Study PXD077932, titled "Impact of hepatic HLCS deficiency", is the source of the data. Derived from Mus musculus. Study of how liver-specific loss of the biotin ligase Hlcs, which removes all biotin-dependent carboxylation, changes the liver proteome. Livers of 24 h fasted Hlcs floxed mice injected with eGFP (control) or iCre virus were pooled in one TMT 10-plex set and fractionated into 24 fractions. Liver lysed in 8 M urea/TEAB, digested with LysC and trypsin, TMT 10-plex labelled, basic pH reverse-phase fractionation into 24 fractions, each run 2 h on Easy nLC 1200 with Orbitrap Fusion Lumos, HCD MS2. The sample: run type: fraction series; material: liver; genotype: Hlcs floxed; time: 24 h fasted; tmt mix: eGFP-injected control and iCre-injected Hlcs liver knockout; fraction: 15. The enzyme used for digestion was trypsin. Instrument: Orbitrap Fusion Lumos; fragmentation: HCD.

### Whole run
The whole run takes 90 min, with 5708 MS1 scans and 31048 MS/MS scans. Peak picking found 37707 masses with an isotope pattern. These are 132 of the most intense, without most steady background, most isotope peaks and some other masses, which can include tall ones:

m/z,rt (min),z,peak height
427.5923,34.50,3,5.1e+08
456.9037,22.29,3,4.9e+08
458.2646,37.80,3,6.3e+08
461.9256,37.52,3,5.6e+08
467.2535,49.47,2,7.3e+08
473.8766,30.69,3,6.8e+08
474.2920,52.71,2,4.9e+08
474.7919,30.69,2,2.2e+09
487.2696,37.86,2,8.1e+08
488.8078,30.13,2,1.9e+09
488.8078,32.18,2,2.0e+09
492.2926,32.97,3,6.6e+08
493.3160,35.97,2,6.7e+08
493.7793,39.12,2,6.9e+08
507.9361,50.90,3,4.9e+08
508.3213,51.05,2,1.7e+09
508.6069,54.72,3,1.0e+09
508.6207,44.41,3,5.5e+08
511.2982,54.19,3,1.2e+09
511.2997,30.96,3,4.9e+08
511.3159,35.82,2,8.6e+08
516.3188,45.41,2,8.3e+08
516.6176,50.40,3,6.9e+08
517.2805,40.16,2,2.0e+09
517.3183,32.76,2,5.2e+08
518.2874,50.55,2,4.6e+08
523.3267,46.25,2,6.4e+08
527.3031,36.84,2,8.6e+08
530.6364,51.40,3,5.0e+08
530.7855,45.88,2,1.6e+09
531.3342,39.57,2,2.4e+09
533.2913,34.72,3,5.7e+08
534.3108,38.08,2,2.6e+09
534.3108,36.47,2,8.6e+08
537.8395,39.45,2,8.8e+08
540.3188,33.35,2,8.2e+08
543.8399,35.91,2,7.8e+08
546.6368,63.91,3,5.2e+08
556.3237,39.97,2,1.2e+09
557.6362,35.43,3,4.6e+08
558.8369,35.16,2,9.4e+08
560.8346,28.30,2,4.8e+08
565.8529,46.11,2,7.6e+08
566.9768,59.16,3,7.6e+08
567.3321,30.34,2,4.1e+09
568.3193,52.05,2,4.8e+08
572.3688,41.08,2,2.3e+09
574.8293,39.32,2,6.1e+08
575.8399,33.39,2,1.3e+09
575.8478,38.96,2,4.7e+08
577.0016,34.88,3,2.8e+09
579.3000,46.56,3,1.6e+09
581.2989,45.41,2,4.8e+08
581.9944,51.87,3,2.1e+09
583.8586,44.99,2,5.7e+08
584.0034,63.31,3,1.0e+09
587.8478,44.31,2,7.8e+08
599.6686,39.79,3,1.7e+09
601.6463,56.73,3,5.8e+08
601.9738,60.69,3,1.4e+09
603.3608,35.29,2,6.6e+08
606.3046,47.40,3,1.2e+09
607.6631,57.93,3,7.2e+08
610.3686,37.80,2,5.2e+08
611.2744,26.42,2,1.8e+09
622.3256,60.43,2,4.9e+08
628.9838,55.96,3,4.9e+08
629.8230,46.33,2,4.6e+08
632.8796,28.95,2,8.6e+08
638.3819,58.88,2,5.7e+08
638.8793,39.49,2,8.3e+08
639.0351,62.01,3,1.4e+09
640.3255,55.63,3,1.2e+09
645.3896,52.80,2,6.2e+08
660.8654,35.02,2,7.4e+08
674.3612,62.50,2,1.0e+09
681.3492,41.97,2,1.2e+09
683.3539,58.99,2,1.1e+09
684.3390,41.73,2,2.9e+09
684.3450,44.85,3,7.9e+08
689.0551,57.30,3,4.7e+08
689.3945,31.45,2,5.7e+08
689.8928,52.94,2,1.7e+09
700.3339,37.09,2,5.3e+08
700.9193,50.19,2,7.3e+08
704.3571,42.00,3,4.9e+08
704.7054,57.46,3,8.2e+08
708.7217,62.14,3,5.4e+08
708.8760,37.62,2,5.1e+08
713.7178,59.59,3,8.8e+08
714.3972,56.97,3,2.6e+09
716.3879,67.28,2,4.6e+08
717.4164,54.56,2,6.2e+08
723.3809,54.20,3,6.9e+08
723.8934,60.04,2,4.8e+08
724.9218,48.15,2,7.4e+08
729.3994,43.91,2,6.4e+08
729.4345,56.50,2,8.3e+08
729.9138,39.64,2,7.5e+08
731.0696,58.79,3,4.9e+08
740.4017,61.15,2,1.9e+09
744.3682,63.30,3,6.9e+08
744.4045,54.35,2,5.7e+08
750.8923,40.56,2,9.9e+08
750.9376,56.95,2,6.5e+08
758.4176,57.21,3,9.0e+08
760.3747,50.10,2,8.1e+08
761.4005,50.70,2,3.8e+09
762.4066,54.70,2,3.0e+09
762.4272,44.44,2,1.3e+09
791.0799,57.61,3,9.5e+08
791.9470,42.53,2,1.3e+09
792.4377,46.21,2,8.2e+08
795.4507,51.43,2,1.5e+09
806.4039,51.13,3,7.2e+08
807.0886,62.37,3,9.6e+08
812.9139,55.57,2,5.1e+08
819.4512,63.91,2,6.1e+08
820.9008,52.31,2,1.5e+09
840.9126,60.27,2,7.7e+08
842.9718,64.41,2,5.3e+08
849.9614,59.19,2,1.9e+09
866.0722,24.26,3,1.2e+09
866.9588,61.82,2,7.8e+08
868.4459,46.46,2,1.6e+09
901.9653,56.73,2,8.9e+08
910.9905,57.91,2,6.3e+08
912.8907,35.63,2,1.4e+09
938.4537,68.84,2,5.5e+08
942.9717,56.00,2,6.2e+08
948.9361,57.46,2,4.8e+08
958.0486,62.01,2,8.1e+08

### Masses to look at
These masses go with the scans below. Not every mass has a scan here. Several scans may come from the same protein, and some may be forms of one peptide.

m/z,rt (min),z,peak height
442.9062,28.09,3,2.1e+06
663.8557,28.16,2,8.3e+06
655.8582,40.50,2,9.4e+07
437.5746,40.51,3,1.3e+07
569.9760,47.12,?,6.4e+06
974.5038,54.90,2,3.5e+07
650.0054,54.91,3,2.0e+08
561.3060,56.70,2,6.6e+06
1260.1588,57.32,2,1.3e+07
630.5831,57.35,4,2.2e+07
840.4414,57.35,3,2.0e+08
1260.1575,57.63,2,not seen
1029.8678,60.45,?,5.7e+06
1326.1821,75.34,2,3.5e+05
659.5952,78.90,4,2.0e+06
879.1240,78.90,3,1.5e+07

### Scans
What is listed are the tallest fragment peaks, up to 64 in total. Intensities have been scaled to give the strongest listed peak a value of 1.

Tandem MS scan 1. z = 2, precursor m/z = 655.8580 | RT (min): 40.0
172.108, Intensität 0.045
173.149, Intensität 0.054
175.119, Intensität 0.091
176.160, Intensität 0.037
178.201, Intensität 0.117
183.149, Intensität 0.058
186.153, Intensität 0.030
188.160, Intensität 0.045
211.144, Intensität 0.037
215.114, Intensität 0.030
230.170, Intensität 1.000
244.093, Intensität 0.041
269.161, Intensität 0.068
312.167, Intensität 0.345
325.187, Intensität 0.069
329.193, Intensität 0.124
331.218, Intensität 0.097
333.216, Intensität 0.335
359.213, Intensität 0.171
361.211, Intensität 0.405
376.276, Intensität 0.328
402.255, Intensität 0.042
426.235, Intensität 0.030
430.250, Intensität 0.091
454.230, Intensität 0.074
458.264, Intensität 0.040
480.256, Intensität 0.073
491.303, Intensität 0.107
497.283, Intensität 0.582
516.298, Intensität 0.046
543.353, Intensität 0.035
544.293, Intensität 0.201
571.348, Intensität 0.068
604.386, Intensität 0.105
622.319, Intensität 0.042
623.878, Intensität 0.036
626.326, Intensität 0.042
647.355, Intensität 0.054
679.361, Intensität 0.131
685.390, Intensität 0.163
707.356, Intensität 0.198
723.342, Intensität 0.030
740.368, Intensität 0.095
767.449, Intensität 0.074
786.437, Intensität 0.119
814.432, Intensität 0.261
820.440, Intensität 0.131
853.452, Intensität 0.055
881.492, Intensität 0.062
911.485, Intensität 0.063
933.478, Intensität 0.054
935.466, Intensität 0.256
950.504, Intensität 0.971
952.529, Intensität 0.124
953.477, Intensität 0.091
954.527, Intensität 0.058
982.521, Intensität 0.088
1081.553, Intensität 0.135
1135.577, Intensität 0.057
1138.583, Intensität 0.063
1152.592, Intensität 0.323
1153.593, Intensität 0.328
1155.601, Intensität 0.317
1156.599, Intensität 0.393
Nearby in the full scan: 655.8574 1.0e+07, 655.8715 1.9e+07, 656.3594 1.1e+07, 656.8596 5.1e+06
Suggested sequence: (tmt)-MPINEPAPGR [99%]
Interpreted peaks: intact tag = 230.17, y9 = 950.50, y5 = 497.28, b1 = 361.21, y3-NH3 = 312.17, a1 = 333.22, b5 = 814.43, b4 = 685.39, y3 = 329.19, a5 = 786.44, y7 = 740.37, y1 = 175.12, b7 = 982.52, internal-PINE = 454.23, y5-NH3 = 480.26, internal-PIN = 325.19, b3 = 571.35, b6 = 911.49, a7 = 954.53, internal-PI-CO = 183.15, y8 = 853.45, y9-NH3 = 933.48, y6 = 626.33, internal-PINEPA = 622.32, internal-NE = 244.09, b2 = 458.26, internal-PI = 211.14, a3 = 543.35, y2-NH3 = 215.11, y7-NH3 = 723.34
Likely co-fragmented peptide: (tmt)-EANYIDK(tmt)/2 at m/z 655.87, with y1 = 376.28, b2 = 430.25, y2 = 491.30, b3 = 544.29, y3 = 604.39, b4 = 707.36, y4 = 767.45, b5 = 820.44, y5 = 881.49, b6 = 935.47, y6 = 952.53

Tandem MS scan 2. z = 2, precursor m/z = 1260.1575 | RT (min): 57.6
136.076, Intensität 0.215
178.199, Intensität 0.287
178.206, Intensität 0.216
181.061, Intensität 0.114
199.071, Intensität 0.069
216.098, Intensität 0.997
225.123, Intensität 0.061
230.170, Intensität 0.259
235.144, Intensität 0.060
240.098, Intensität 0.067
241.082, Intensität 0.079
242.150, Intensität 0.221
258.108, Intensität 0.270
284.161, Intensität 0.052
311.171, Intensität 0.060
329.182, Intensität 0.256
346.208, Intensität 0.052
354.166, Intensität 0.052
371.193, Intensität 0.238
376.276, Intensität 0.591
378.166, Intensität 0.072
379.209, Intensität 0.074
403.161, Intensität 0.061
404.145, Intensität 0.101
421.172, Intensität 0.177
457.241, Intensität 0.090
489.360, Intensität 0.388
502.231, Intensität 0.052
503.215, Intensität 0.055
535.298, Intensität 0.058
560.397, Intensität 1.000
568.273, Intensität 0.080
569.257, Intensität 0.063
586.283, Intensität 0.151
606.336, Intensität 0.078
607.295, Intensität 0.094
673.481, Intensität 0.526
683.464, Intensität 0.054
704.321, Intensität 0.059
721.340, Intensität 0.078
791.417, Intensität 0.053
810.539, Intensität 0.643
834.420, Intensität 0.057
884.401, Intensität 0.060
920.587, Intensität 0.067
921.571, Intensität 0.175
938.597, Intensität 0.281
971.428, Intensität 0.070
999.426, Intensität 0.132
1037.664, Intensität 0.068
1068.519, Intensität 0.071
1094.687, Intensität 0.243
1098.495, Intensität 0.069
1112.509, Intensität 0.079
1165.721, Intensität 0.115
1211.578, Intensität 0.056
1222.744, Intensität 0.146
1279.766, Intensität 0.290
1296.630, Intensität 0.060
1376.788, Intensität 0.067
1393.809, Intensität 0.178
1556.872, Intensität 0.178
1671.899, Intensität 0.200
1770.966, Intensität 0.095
Suggested sequence: SQIQEYVDYNGGAGVQHIALK(tmt) [99%]
Interpreted peaks: y3 = 560.40, b2 = 216.10, y5 = 810.54, y1 = 376.28, y4 = 673.48, y2 = 489.36, y11 = 1279.77, y6 = 938.60, internal-QE = 258.11, intact tag = 230.17, b3 = 329.18, y8 = 1094.69, internal-IQE = 371.19, internal-QI = 242.15, Y immonium = 136.08, y14 = 1671.90, y12 = 1393.81, y13 = 1556.87, internal-QEY = 421.17, y6-NH3 = 921.57, b5 = 586.28, y10 = 1222.74, y9 = 1165.72, y15 = 1770.97, b4 = 457.24, b5-H2O = 568.27, internal-QHI = 379.21, internal-YVD = 378.17, b2-NH3 = 199.07, y7 = 1037.66, internal-QE-H2O = 240.10, y12-NH3 = 1376.79, b5-NH3 = 569.26, internal-QEY-H2O = 403.16, b3-H2O = 311.17

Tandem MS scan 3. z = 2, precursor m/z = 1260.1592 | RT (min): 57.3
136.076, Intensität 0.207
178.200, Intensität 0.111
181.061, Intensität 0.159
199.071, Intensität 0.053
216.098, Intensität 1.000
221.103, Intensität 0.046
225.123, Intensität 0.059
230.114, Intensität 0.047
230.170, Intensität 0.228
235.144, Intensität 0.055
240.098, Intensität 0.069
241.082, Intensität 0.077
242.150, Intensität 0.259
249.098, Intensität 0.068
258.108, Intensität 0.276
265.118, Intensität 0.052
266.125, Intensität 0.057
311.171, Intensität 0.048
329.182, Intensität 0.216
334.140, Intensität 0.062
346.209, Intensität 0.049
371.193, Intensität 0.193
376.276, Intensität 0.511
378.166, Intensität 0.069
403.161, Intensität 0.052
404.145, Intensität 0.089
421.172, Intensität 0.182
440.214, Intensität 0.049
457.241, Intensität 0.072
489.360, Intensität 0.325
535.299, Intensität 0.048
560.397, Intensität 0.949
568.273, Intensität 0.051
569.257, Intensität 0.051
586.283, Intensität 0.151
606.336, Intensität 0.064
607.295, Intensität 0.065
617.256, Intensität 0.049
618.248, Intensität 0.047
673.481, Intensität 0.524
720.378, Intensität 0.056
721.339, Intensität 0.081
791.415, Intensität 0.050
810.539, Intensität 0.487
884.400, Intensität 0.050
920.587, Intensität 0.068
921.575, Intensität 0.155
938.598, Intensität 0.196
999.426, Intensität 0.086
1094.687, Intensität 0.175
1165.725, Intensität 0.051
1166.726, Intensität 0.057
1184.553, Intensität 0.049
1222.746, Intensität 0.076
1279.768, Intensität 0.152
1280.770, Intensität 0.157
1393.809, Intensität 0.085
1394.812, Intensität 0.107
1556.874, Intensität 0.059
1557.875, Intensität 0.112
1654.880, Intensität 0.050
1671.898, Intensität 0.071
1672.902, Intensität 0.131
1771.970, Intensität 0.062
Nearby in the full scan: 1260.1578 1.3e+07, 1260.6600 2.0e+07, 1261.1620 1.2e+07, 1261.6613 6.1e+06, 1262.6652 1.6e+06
Same precursor as scan 2 and at about the same time. Recurring here: scan 2's y6, y8, y9, y10, y11, y12, y13 and y14.
Suggested sequence: SQIQEYVDYNGGAGVQHIALK(tmt) [99%]
Interpreted peaks: b2 = 216.10, y3 = 560.40, y4 = 673.48, y1 = 376.28, y5 = 810.54, y2 = 489.36, internal-QE = 258.11, internal-QI = 242.15, intact tag = 230.17, b3 = 329.18, Y immonium = 136.08, y6 = 938.60, internal-IQE = 371.19, internal-QEY = 421.17, y8 = 1094.69, y11 isotope = 1280.77, y6-NH3 = 921.58, y11 = 1279.77, b5 = 586.28, y14 isotope = 1672.90, y12 isotope = 1394.81, y12 = 1393.81, y10 = 1222.75, b4 = 457.24, y14 = 1671.90, internal-QE-H2O = 240.10, internal-YVD = 378.17, y13 = 1556.87, y9 isotope = 1166.73, internal-QH = 266.13, b2-NH3 = 199.07, internal-QEY-H2O = 403.16, y9 = 1165.73, b5-H2O = 568.27, b5-NH3 = 569.26, y14-NH3 = 1654.88, b4-NH3 = 440.21, b3-H2O = 311.17, internal-QE-CO = 230.11

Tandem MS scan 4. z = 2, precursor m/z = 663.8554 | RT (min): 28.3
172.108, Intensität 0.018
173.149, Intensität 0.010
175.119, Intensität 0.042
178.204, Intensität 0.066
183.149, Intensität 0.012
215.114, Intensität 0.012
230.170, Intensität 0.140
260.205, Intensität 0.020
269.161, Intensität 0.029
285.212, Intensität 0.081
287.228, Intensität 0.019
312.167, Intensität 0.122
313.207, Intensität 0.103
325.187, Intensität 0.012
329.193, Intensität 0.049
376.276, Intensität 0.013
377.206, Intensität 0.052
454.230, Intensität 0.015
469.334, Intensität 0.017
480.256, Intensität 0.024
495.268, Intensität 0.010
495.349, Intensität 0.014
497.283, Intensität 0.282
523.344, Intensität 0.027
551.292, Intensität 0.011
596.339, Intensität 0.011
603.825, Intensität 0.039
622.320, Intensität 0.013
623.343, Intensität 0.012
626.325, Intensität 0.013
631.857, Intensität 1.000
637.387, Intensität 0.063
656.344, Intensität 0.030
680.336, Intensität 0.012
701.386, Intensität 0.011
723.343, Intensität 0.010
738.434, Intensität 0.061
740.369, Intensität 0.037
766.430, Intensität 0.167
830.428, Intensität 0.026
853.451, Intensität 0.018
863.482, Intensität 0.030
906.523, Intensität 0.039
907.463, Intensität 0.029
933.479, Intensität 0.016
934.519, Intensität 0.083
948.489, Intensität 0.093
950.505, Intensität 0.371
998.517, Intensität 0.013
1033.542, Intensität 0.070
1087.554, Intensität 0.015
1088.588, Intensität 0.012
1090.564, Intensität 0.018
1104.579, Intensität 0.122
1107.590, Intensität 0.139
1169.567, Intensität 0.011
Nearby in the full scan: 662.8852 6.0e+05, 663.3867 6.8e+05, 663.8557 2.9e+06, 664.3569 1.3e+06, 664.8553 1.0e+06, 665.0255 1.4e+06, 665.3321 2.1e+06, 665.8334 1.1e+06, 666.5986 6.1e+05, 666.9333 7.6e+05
Relative to scan 1, the neutral mass is about 15.99 Da heavier. The peaks in common include that scan's y1, y3, y5, y6, y7, y8 and y9. Moved by the same mass: scan 1's b1 to 377.21, b4 to 701.39, b5 to 830.43, b7 to 998.52.
Suggested sequence: (tmt)-M(ox)PINEPAPGR [99%]
Interpreted peaks: p-CH4SO 2+ = 631.86, y9 = 950.51, y5 = 497.28, b5-CH4SO = 766.43, intact tag = 230.17, y3-NH3 = 312.17, b7-CH4SO = 934.52, b4-CH4SO = 637.39, b1 = 377.21, y3 = 329.19, y1 = 175.12, y7 = 740.37, b6-CH4SO = 863.48, b3-CH4SO = 523.34, b5 = 830.43, y5-NH3 = 480.26, y8 = 853.45, y9-NH3 = 933.48, internal-PINE = 454.23, b7 = 998.52, internal-PINEPA = 622.32, y6 = 626.33, b9-CH4SO = 1088.59, internal-PIN = 325.19, y2-NH3 = 215.11, b4 = 701.39, y7-NH3 = 723.34

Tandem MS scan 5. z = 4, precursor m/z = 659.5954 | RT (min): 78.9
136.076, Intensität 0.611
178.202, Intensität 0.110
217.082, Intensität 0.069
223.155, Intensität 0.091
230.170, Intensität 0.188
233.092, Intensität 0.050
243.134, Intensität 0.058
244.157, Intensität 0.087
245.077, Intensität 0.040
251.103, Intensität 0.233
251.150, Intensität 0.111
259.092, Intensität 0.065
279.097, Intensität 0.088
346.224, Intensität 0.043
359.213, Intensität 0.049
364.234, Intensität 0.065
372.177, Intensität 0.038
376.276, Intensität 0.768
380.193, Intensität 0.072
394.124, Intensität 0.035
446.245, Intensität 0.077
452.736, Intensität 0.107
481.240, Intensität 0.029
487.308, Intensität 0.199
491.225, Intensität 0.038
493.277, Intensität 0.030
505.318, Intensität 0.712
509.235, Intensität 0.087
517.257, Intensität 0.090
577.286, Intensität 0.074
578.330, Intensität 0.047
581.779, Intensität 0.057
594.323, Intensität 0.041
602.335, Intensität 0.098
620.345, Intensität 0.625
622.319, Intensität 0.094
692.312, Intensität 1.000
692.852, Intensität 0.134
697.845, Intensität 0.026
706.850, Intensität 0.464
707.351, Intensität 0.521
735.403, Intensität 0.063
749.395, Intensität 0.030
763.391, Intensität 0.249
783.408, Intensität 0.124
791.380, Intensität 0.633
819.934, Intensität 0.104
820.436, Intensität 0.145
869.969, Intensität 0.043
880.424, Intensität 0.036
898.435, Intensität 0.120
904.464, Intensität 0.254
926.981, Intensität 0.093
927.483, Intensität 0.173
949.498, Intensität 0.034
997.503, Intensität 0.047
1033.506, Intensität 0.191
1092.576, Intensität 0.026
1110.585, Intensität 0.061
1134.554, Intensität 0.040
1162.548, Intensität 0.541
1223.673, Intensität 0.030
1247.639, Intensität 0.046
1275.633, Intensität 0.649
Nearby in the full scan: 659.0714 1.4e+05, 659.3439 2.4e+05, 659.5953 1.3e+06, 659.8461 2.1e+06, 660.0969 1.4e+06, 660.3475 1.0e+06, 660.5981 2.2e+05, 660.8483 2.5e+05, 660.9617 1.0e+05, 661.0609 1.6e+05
Suggested sequence: (tmt)-ESMDVLEELHILVDYDEK(tmt) [99%]
Interpreted peaks: b4 = 692.31, y1 = 376.28, y2 = 505.32, b9 = 1275.63, b5 = 791.38, y3 = 620.35, Y immonium = 136.08, b8 = 1162.55, b10 2+ isotope = 707.35, b10 2+ = 706.85, b6 = 904.46, b11 2+ = 763.39, internal-DY-CO = 251.10, y2-H2O = 487.31, b7 = 1033.51, intact tag = 230.17, b14 2+ isotope = 927.48, b12 2+ isotope = 820.44, y4 = 783.41, y5 = 898.44, internal-LH = 251.15, b12 2+ = 819.93, y3-H2O = 602.34, b14 2+ = 926.98, internal-LH-CO = 223.16, internal-DY = 279.10, internal-EELH = 509.24, y2-H2O 2+ = 244.16, b2 = 446.25, b3 = 577.29, internal-ELH = 380.19, internal-DE-CO = 217.08, internal-EE = 259.09, internal-LHI = 364.23, y7 = 1110.59, internal-LE = 243.13, b1 = 359.21, y6 = 997.50, a9 = 1247.64, a8 = 1134.55, internal-DE = 245.08, internal-LEE = 372.18, y5-H2O = 880.42, internal-DYD = 394.12, y8 = 1223.67, internal-ELHI = 493.28, b10-H2O 2+ = 697.85, y7-H2O = 1092.58

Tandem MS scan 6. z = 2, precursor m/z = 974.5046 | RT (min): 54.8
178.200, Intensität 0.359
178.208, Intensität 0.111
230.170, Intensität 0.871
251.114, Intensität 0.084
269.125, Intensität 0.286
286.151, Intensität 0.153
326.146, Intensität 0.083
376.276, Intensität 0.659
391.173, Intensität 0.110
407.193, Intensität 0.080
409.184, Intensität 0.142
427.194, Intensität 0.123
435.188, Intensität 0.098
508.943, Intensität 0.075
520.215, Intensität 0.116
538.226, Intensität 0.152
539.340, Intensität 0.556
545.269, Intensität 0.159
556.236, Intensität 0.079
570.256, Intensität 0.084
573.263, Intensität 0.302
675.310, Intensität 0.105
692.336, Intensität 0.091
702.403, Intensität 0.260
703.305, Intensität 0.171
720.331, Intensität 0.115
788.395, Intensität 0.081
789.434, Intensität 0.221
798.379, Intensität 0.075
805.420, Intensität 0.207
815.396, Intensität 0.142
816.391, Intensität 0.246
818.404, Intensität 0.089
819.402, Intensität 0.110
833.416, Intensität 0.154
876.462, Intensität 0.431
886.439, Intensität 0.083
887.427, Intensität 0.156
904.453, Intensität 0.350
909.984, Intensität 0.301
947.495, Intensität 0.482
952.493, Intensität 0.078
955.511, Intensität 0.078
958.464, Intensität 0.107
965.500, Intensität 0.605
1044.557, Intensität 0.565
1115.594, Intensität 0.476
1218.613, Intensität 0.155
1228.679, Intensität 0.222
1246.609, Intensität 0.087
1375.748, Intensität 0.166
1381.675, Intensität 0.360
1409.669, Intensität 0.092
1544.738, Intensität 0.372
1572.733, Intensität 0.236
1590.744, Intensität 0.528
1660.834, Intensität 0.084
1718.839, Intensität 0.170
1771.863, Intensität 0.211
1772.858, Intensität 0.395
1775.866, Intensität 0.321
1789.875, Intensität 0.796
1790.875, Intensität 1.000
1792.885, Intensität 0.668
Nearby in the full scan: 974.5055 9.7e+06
Suggested sequence: ERGTEFLAAPSSYYK(tmt) [98%]
Interpreted peaks: intact tag = 230.17, y1 = 376.28, p-H2O 2+ = 965.50, y7 = 1044.56, y2 = 539.34, y8 = 1115.59, y5 = 876.46, a14 = 1544.74, a13 = 1381.68, b8 = 904.45, b5 = 573.26, y14 2+ = 909.98, b2-NH3 = 269.13, y3 = 702.40, b7-NH3 = 816.39, b14 = 1572.73, y9 = 1228.68, y4 = 789.43, a7 = 805.42, b6-NH3 = 703.31, y10 = 1375.75, a5 = 545.27, b8-NH3 = 887.43, a12 = 1218.61, b7 = 833.42, b2 = 286.15, b4-NH3 = 427.19, b6 = 720.33, b9-NH3 = 958.46, internal-GTEF = 435.19, b13 = 1409.67, a6 = 692.34, b12 = 1246.61, b8-H2O = 886.44, b3-NH3 = 326.15, b5-NH3 = 556.24, y6-H2O = 955.51

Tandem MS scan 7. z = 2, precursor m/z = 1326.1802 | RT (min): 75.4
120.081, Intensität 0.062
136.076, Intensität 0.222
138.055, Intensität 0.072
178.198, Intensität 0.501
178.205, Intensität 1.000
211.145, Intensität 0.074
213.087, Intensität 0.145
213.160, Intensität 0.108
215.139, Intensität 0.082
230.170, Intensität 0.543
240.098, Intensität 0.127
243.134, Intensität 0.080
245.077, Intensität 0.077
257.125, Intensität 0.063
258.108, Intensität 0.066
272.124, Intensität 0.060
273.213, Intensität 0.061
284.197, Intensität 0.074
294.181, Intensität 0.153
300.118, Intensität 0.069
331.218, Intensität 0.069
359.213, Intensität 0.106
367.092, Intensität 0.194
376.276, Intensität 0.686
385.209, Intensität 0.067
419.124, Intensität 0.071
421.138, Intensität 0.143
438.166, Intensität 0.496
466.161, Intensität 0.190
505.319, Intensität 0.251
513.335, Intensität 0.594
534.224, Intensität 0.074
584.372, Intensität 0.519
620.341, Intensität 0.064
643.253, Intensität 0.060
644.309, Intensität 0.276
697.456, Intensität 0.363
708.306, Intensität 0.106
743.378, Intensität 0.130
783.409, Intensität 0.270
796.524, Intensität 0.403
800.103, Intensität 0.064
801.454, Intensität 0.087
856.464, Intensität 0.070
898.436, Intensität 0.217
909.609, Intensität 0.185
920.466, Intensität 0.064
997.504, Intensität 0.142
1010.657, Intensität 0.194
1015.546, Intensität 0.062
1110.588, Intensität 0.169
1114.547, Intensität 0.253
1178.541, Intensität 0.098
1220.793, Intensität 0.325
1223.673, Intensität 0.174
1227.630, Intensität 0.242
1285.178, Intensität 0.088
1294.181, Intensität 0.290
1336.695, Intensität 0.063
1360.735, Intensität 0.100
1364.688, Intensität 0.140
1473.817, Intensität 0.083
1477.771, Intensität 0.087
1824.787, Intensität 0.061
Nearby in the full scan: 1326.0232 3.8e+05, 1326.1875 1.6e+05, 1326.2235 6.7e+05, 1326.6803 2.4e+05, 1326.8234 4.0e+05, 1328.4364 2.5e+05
Compared with scan 5, the neutral mass is about 15.99 Da heavier. The peaks in common include that scan's y1, y2, y3, y4, y5, y6, y7 and y8. Shifted by that mass: that scan's b4 to 708.31, b6 to 920.47, b8 to 1178.54.
Suggested sequence: (tmt)-ESM(ox)DVLEELHILVDYDEK(tmt) [99%]
Interpreted peaks: y1 = 376.28, intact tag = 230.17, p-CH4SO 2+ = 1294.18, b4-CH4SO = 644.31, y4 = 783.41, b8-CH4SO = 1114.55, y2 = 505.32, b9-CH4SO = 1227.63, Y immonium = 136.08, y5 = 898.44, y8 = 1223.67, y7 = 1110.59, y6 = 997.50, b10-CH4SO = 1364.69, b5-CH4SO = 743.38, b4 = 708.31, b1 = 359.21, y9 = 1360.74, b8 = 1178.54, b11-CH4SO = 1477.77, y10 = 1473.82, b6-CH4SO = 856.46, a1 = 331.22, y3 = 620.34, b6 = 920.47

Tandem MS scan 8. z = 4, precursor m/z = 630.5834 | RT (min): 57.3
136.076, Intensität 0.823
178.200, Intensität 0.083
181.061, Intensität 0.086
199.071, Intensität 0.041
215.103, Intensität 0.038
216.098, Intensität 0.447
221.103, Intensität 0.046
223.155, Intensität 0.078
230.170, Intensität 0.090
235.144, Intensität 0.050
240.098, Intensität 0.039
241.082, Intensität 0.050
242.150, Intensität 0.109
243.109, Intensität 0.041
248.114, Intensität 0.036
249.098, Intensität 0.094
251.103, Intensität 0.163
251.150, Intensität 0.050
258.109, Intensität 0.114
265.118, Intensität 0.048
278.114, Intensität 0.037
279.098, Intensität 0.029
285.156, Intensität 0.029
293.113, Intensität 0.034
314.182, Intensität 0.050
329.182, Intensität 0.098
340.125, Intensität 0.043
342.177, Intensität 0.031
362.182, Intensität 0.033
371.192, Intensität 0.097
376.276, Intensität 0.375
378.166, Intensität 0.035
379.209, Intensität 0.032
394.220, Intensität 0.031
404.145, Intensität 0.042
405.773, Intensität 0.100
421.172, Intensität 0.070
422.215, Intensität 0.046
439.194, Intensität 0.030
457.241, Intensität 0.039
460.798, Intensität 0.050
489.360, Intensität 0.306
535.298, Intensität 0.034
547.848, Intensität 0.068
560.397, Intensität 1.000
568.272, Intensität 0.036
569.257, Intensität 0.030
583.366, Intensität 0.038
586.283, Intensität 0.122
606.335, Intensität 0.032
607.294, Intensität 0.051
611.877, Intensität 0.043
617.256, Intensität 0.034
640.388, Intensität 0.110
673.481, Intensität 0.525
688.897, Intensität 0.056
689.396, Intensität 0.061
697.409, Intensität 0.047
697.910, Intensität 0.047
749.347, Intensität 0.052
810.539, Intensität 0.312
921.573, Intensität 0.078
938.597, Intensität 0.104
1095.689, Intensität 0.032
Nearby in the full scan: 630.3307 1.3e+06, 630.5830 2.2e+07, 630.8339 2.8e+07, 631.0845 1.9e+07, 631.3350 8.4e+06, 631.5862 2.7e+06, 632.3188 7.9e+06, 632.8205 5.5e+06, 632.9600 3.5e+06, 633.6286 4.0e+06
Same neutral mass as scan 3, at another charge and at about the same time. Shared peaks include that scan's b4, b5, y1, y2, y3, y4, y5 and y6.
Suggested sequence: SQIQEYVDYNGGAGVQHIALK(tmt) [99%]
Interpreted peaks: y3 = 560.40, Y immonium = 136.08, y4 = 673.48, b2 = 216.10, y1 = 376.28, y5 = 810.54, y2 = 489.36, internal-DY-CO = 251.10, b5 = 586.28, internal-QE = 258.11, y11 2+ = 640.39, internal-QI = 242.15, y6 = 938.60, y5 2+ = 405.77, b3 = 329.18, internal-IQE = 371.19, intact tag = 230.17, internal-HI-CO = 223.16, y6-NH3 = 921.57, internal-QEY = 421.17, y8 2+ = 547.85, y12-NH3 2+ isotope = 689.40, y12-NH3 2+ = 688.90, b6 = 749.35, internal-HI = 251.15, internal-EY-CO = 265.12, y12 2+ = 697.41, y12 2+ isotope = 697.91, internal-GVQH = 422.22, y10 2+ = 611.88, internal-GGAG = 243.11, b2-NH3 = 199.07, internal-QE-H2O = 240.10, b4 = 457.24, y9 2+ = 583.37, internal-VD = 215.10, internal-YN = 278.11, b5-H2O = 568.27, internal-YVD = 378.17, internal-EY = 293.11, internal-QHI = 379.21, b5-NH3 = 569.26, internal-DY = 279.10, internal-GVQ = 285.16

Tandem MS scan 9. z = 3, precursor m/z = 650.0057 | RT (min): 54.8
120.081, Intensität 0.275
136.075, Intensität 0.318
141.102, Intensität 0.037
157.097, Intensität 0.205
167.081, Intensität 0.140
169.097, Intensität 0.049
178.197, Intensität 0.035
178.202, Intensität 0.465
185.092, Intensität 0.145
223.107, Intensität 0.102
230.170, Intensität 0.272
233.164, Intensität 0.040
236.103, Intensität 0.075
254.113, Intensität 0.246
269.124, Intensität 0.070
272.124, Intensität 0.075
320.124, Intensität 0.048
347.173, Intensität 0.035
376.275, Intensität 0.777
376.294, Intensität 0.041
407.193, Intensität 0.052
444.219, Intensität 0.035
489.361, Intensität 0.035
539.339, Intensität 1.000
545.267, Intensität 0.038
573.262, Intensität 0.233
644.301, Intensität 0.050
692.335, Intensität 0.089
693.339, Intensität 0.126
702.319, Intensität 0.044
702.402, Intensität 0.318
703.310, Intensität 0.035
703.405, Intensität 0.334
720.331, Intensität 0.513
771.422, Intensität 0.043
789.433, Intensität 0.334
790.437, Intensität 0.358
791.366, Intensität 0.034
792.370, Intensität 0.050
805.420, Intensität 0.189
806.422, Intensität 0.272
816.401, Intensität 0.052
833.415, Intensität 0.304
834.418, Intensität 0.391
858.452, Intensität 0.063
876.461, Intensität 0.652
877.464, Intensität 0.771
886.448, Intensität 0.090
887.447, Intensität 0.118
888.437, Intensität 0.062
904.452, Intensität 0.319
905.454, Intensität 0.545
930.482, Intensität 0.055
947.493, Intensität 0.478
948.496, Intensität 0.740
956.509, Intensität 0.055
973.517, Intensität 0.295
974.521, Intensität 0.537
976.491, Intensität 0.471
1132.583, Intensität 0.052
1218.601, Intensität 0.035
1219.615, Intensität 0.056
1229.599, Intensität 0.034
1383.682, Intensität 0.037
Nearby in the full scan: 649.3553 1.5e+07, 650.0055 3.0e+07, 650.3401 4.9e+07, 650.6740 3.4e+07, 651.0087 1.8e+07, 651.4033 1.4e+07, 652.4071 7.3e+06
The same neutral mass as scan 6, in a different charge state and at about the same time. The peaks in common include that scan's b6, b7, b8, y1, y2, y3, y4 and y5.
Suggested sequence: ERGTEFLAAPSSYYK(tmt) [99%]
Interpreted peaks: y2 = 539.34, y1 = 376.28, y5 = 876.46, b6 = 720.33, y4 = 789.43, b8 = 904.45, Y immonium = 136.08, y3 = 702.40, b7 = 833.42, y6 = 973.52, F immonium = 120.08, intact tag = 230.17, internal-PSS-H2O = 254.11, b5 = 573.26, internal-PS-CO = 157.10, a7 = 805.42, internal-PS = 185.09, internal-PS-H2O = 167.08, b8-H2O = 886.45, a6 = 692.34, internal-PSS = 272.12, b2-NH3 = 269.12, y5-H2O = 858.45, internal-AP = 169.10, b6-H2O = 702.32, y4-H2O = 771.42, a5 = 545.27, internal-AP-CO = 141.10, b6-NH3 = 703.31, b4 = 444.22

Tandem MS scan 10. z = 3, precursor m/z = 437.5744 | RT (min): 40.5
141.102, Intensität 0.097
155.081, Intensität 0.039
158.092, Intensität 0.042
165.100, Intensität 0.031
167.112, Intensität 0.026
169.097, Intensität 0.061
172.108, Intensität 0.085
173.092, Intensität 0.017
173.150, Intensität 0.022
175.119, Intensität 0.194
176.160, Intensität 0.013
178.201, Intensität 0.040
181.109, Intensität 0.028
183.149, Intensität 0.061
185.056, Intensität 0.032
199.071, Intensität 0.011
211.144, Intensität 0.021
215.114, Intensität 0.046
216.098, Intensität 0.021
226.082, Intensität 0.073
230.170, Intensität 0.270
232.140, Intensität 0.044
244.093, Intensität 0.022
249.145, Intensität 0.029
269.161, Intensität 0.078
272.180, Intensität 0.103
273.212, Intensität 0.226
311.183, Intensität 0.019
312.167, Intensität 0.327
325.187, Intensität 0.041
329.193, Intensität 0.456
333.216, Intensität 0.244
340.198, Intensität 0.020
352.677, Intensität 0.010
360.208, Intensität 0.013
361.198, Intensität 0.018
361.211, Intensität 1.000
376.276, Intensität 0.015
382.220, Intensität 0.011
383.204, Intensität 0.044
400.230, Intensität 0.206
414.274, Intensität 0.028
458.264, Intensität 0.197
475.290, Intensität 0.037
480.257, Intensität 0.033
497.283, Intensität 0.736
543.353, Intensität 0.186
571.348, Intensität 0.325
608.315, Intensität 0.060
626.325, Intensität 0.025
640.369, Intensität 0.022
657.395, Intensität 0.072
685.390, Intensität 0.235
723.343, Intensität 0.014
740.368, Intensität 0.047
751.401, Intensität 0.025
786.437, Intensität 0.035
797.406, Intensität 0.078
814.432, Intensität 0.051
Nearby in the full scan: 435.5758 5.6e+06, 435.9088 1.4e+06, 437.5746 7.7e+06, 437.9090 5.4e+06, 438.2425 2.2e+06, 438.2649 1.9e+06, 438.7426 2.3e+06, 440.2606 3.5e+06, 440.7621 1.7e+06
Same neutral mass as scan 1, at another charge. Recurring here: scan 1's b3, b4, b5, y1, y3, y5, y6 and y7.
Suggested sequence: (tmt)-MPINEPAPGR [99%]
Interpreted peaks: b1 = 361.21, y5 = 497.28, y3 = 329.19, y3-NH3 = 312.17, b3 = 571.35, intact tag = 230.17, a1 = 333.22, b4 = 685.39, y4 = 400.23, b2 = 458.26, y1 = 175.12, a3 = 543.35, internal-PA-CO = 141.10, b5-NH3 = 797.41, internal-NE-H2O = 226.08, a4 = 657.40, internal-PA = 169.10, internal-PI-CO = 183.15, y6-H2O = 608.32, b5 = 814.43, y7 = 740.37, y2-NH3 = 215.11, y4-NH3 = 383.20, y2 = 232.14, y1-NH3 = 158.09, internal-PIN = 325.19, internal-PG = 155.08, a5 = 786.44, y5-NH3 = 480.26, y3 2+ = 165.10, y5 2+ = 249.15, y6 = 626.33, internal-NE = 244.09, internal-PI = 211.14, internal-NE-CO = 216.10, y3-H2O = 311.18, y7-NH3 = 723.34, y4-H2O = 382.22

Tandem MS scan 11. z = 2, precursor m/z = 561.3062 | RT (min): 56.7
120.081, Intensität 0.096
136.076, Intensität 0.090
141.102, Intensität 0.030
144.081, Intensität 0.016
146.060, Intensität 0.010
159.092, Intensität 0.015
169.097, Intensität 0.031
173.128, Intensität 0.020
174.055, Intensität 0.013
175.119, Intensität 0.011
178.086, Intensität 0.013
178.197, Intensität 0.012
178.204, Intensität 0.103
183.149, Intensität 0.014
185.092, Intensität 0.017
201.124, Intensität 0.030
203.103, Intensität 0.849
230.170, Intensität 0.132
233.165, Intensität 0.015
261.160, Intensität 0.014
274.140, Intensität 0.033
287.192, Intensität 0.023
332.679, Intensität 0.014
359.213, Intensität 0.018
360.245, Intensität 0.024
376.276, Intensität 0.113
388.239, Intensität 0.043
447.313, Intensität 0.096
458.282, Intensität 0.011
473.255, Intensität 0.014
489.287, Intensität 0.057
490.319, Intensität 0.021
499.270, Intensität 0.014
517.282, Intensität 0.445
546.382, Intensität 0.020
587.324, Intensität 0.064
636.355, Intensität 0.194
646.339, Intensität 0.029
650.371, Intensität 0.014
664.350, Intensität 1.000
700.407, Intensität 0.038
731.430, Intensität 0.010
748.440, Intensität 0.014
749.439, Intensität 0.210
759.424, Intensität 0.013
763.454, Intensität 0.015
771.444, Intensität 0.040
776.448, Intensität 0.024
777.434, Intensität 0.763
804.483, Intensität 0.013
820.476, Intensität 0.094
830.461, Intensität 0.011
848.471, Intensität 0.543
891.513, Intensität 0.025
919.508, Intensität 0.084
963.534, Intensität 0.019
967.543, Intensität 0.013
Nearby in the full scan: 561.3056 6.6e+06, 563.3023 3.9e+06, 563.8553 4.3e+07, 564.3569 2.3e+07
Suggested sequence: (tmt)-GTEFLAAPS [99%]
Interpreted peaks: b4 = 664.35, y2 = 203.10, b5 = 777.43, b6 = 848.47, b3 = 517.28, a5 = 749.44, a4 = 636.36, intact tag = 230.17, F immonium = 120.08, a6 = 820.48, b7 = 919.51, y6-H2O = 587.32, a3 = 489.29, b2 = 388.24, y3 = 274.14, internal-AP = 169.10, internal-AP-CO = 141.10, b4-H2O = 646.34, a7 = 891.51, a2 = 360.25, b1 = 287.19, y2-H2O = 185.09, internal-FL-CO = 233.17, b3-H2O = 499.27, internal-FL = 261.16, b5-H2O = 759.42, b6-H2O = 830.46

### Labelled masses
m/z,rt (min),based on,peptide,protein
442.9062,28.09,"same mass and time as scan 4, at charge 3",(tmt)-M(ox)PINEPAPGR,Hpd
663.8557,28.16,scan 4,(tmt)-M(ox)PINEPAPGR,Hpd
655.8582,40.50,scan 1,(tmt)-MPINEPAPGR,Hpd
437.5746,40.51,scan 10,(tmt)-MPINEPAPGR,Hpd
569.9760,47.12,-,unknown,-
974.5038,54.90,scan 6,ERGTEFLAAPSSYYK(tmt),Hpd
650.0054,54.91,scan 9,ERGTEFLAAPSSYYK(tmt),Hpd
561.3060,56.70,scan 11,(tmt)-GTEFLAAPS,Hpd
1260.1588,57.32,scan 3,SQIQEYVDYNGGAGVQHIALK(tmt),Hpd
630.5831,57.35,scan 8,SQIQEYVDYNGGAGVQHIALK(tmt),Hpd
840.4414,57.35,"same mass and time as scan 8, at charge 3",SQIQEYVDYNGGAGVQHIALK(tmt),Hpd
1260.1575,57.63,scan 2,SQIQEYVDYNGGAGVQHIALK(tmt),Hpd
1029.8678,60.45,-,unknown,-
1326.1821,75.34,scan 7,(tmt)-ESM(ox)DVLEELHILVDYDEK(tmt),Hpd
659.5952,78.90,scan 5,(tmt)-ESMDVLEELHILVDYDEK(tmt),Hpd
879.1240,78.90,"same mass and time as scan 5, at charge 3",(tmt)-ESMDVLEELHILVDYDEK(tmt),Hpd

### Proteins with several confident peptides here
- Scans 1, 2, 3, 4, 5, 6, 7, 8, 9, 10 and 11: 5 peptides of 4-hydroxyphenylpyruvate dioxygenase (Hpd, P49429). These scans cover residues 238-247, 250-270, 283-297 and 312-329 of its 393 residues.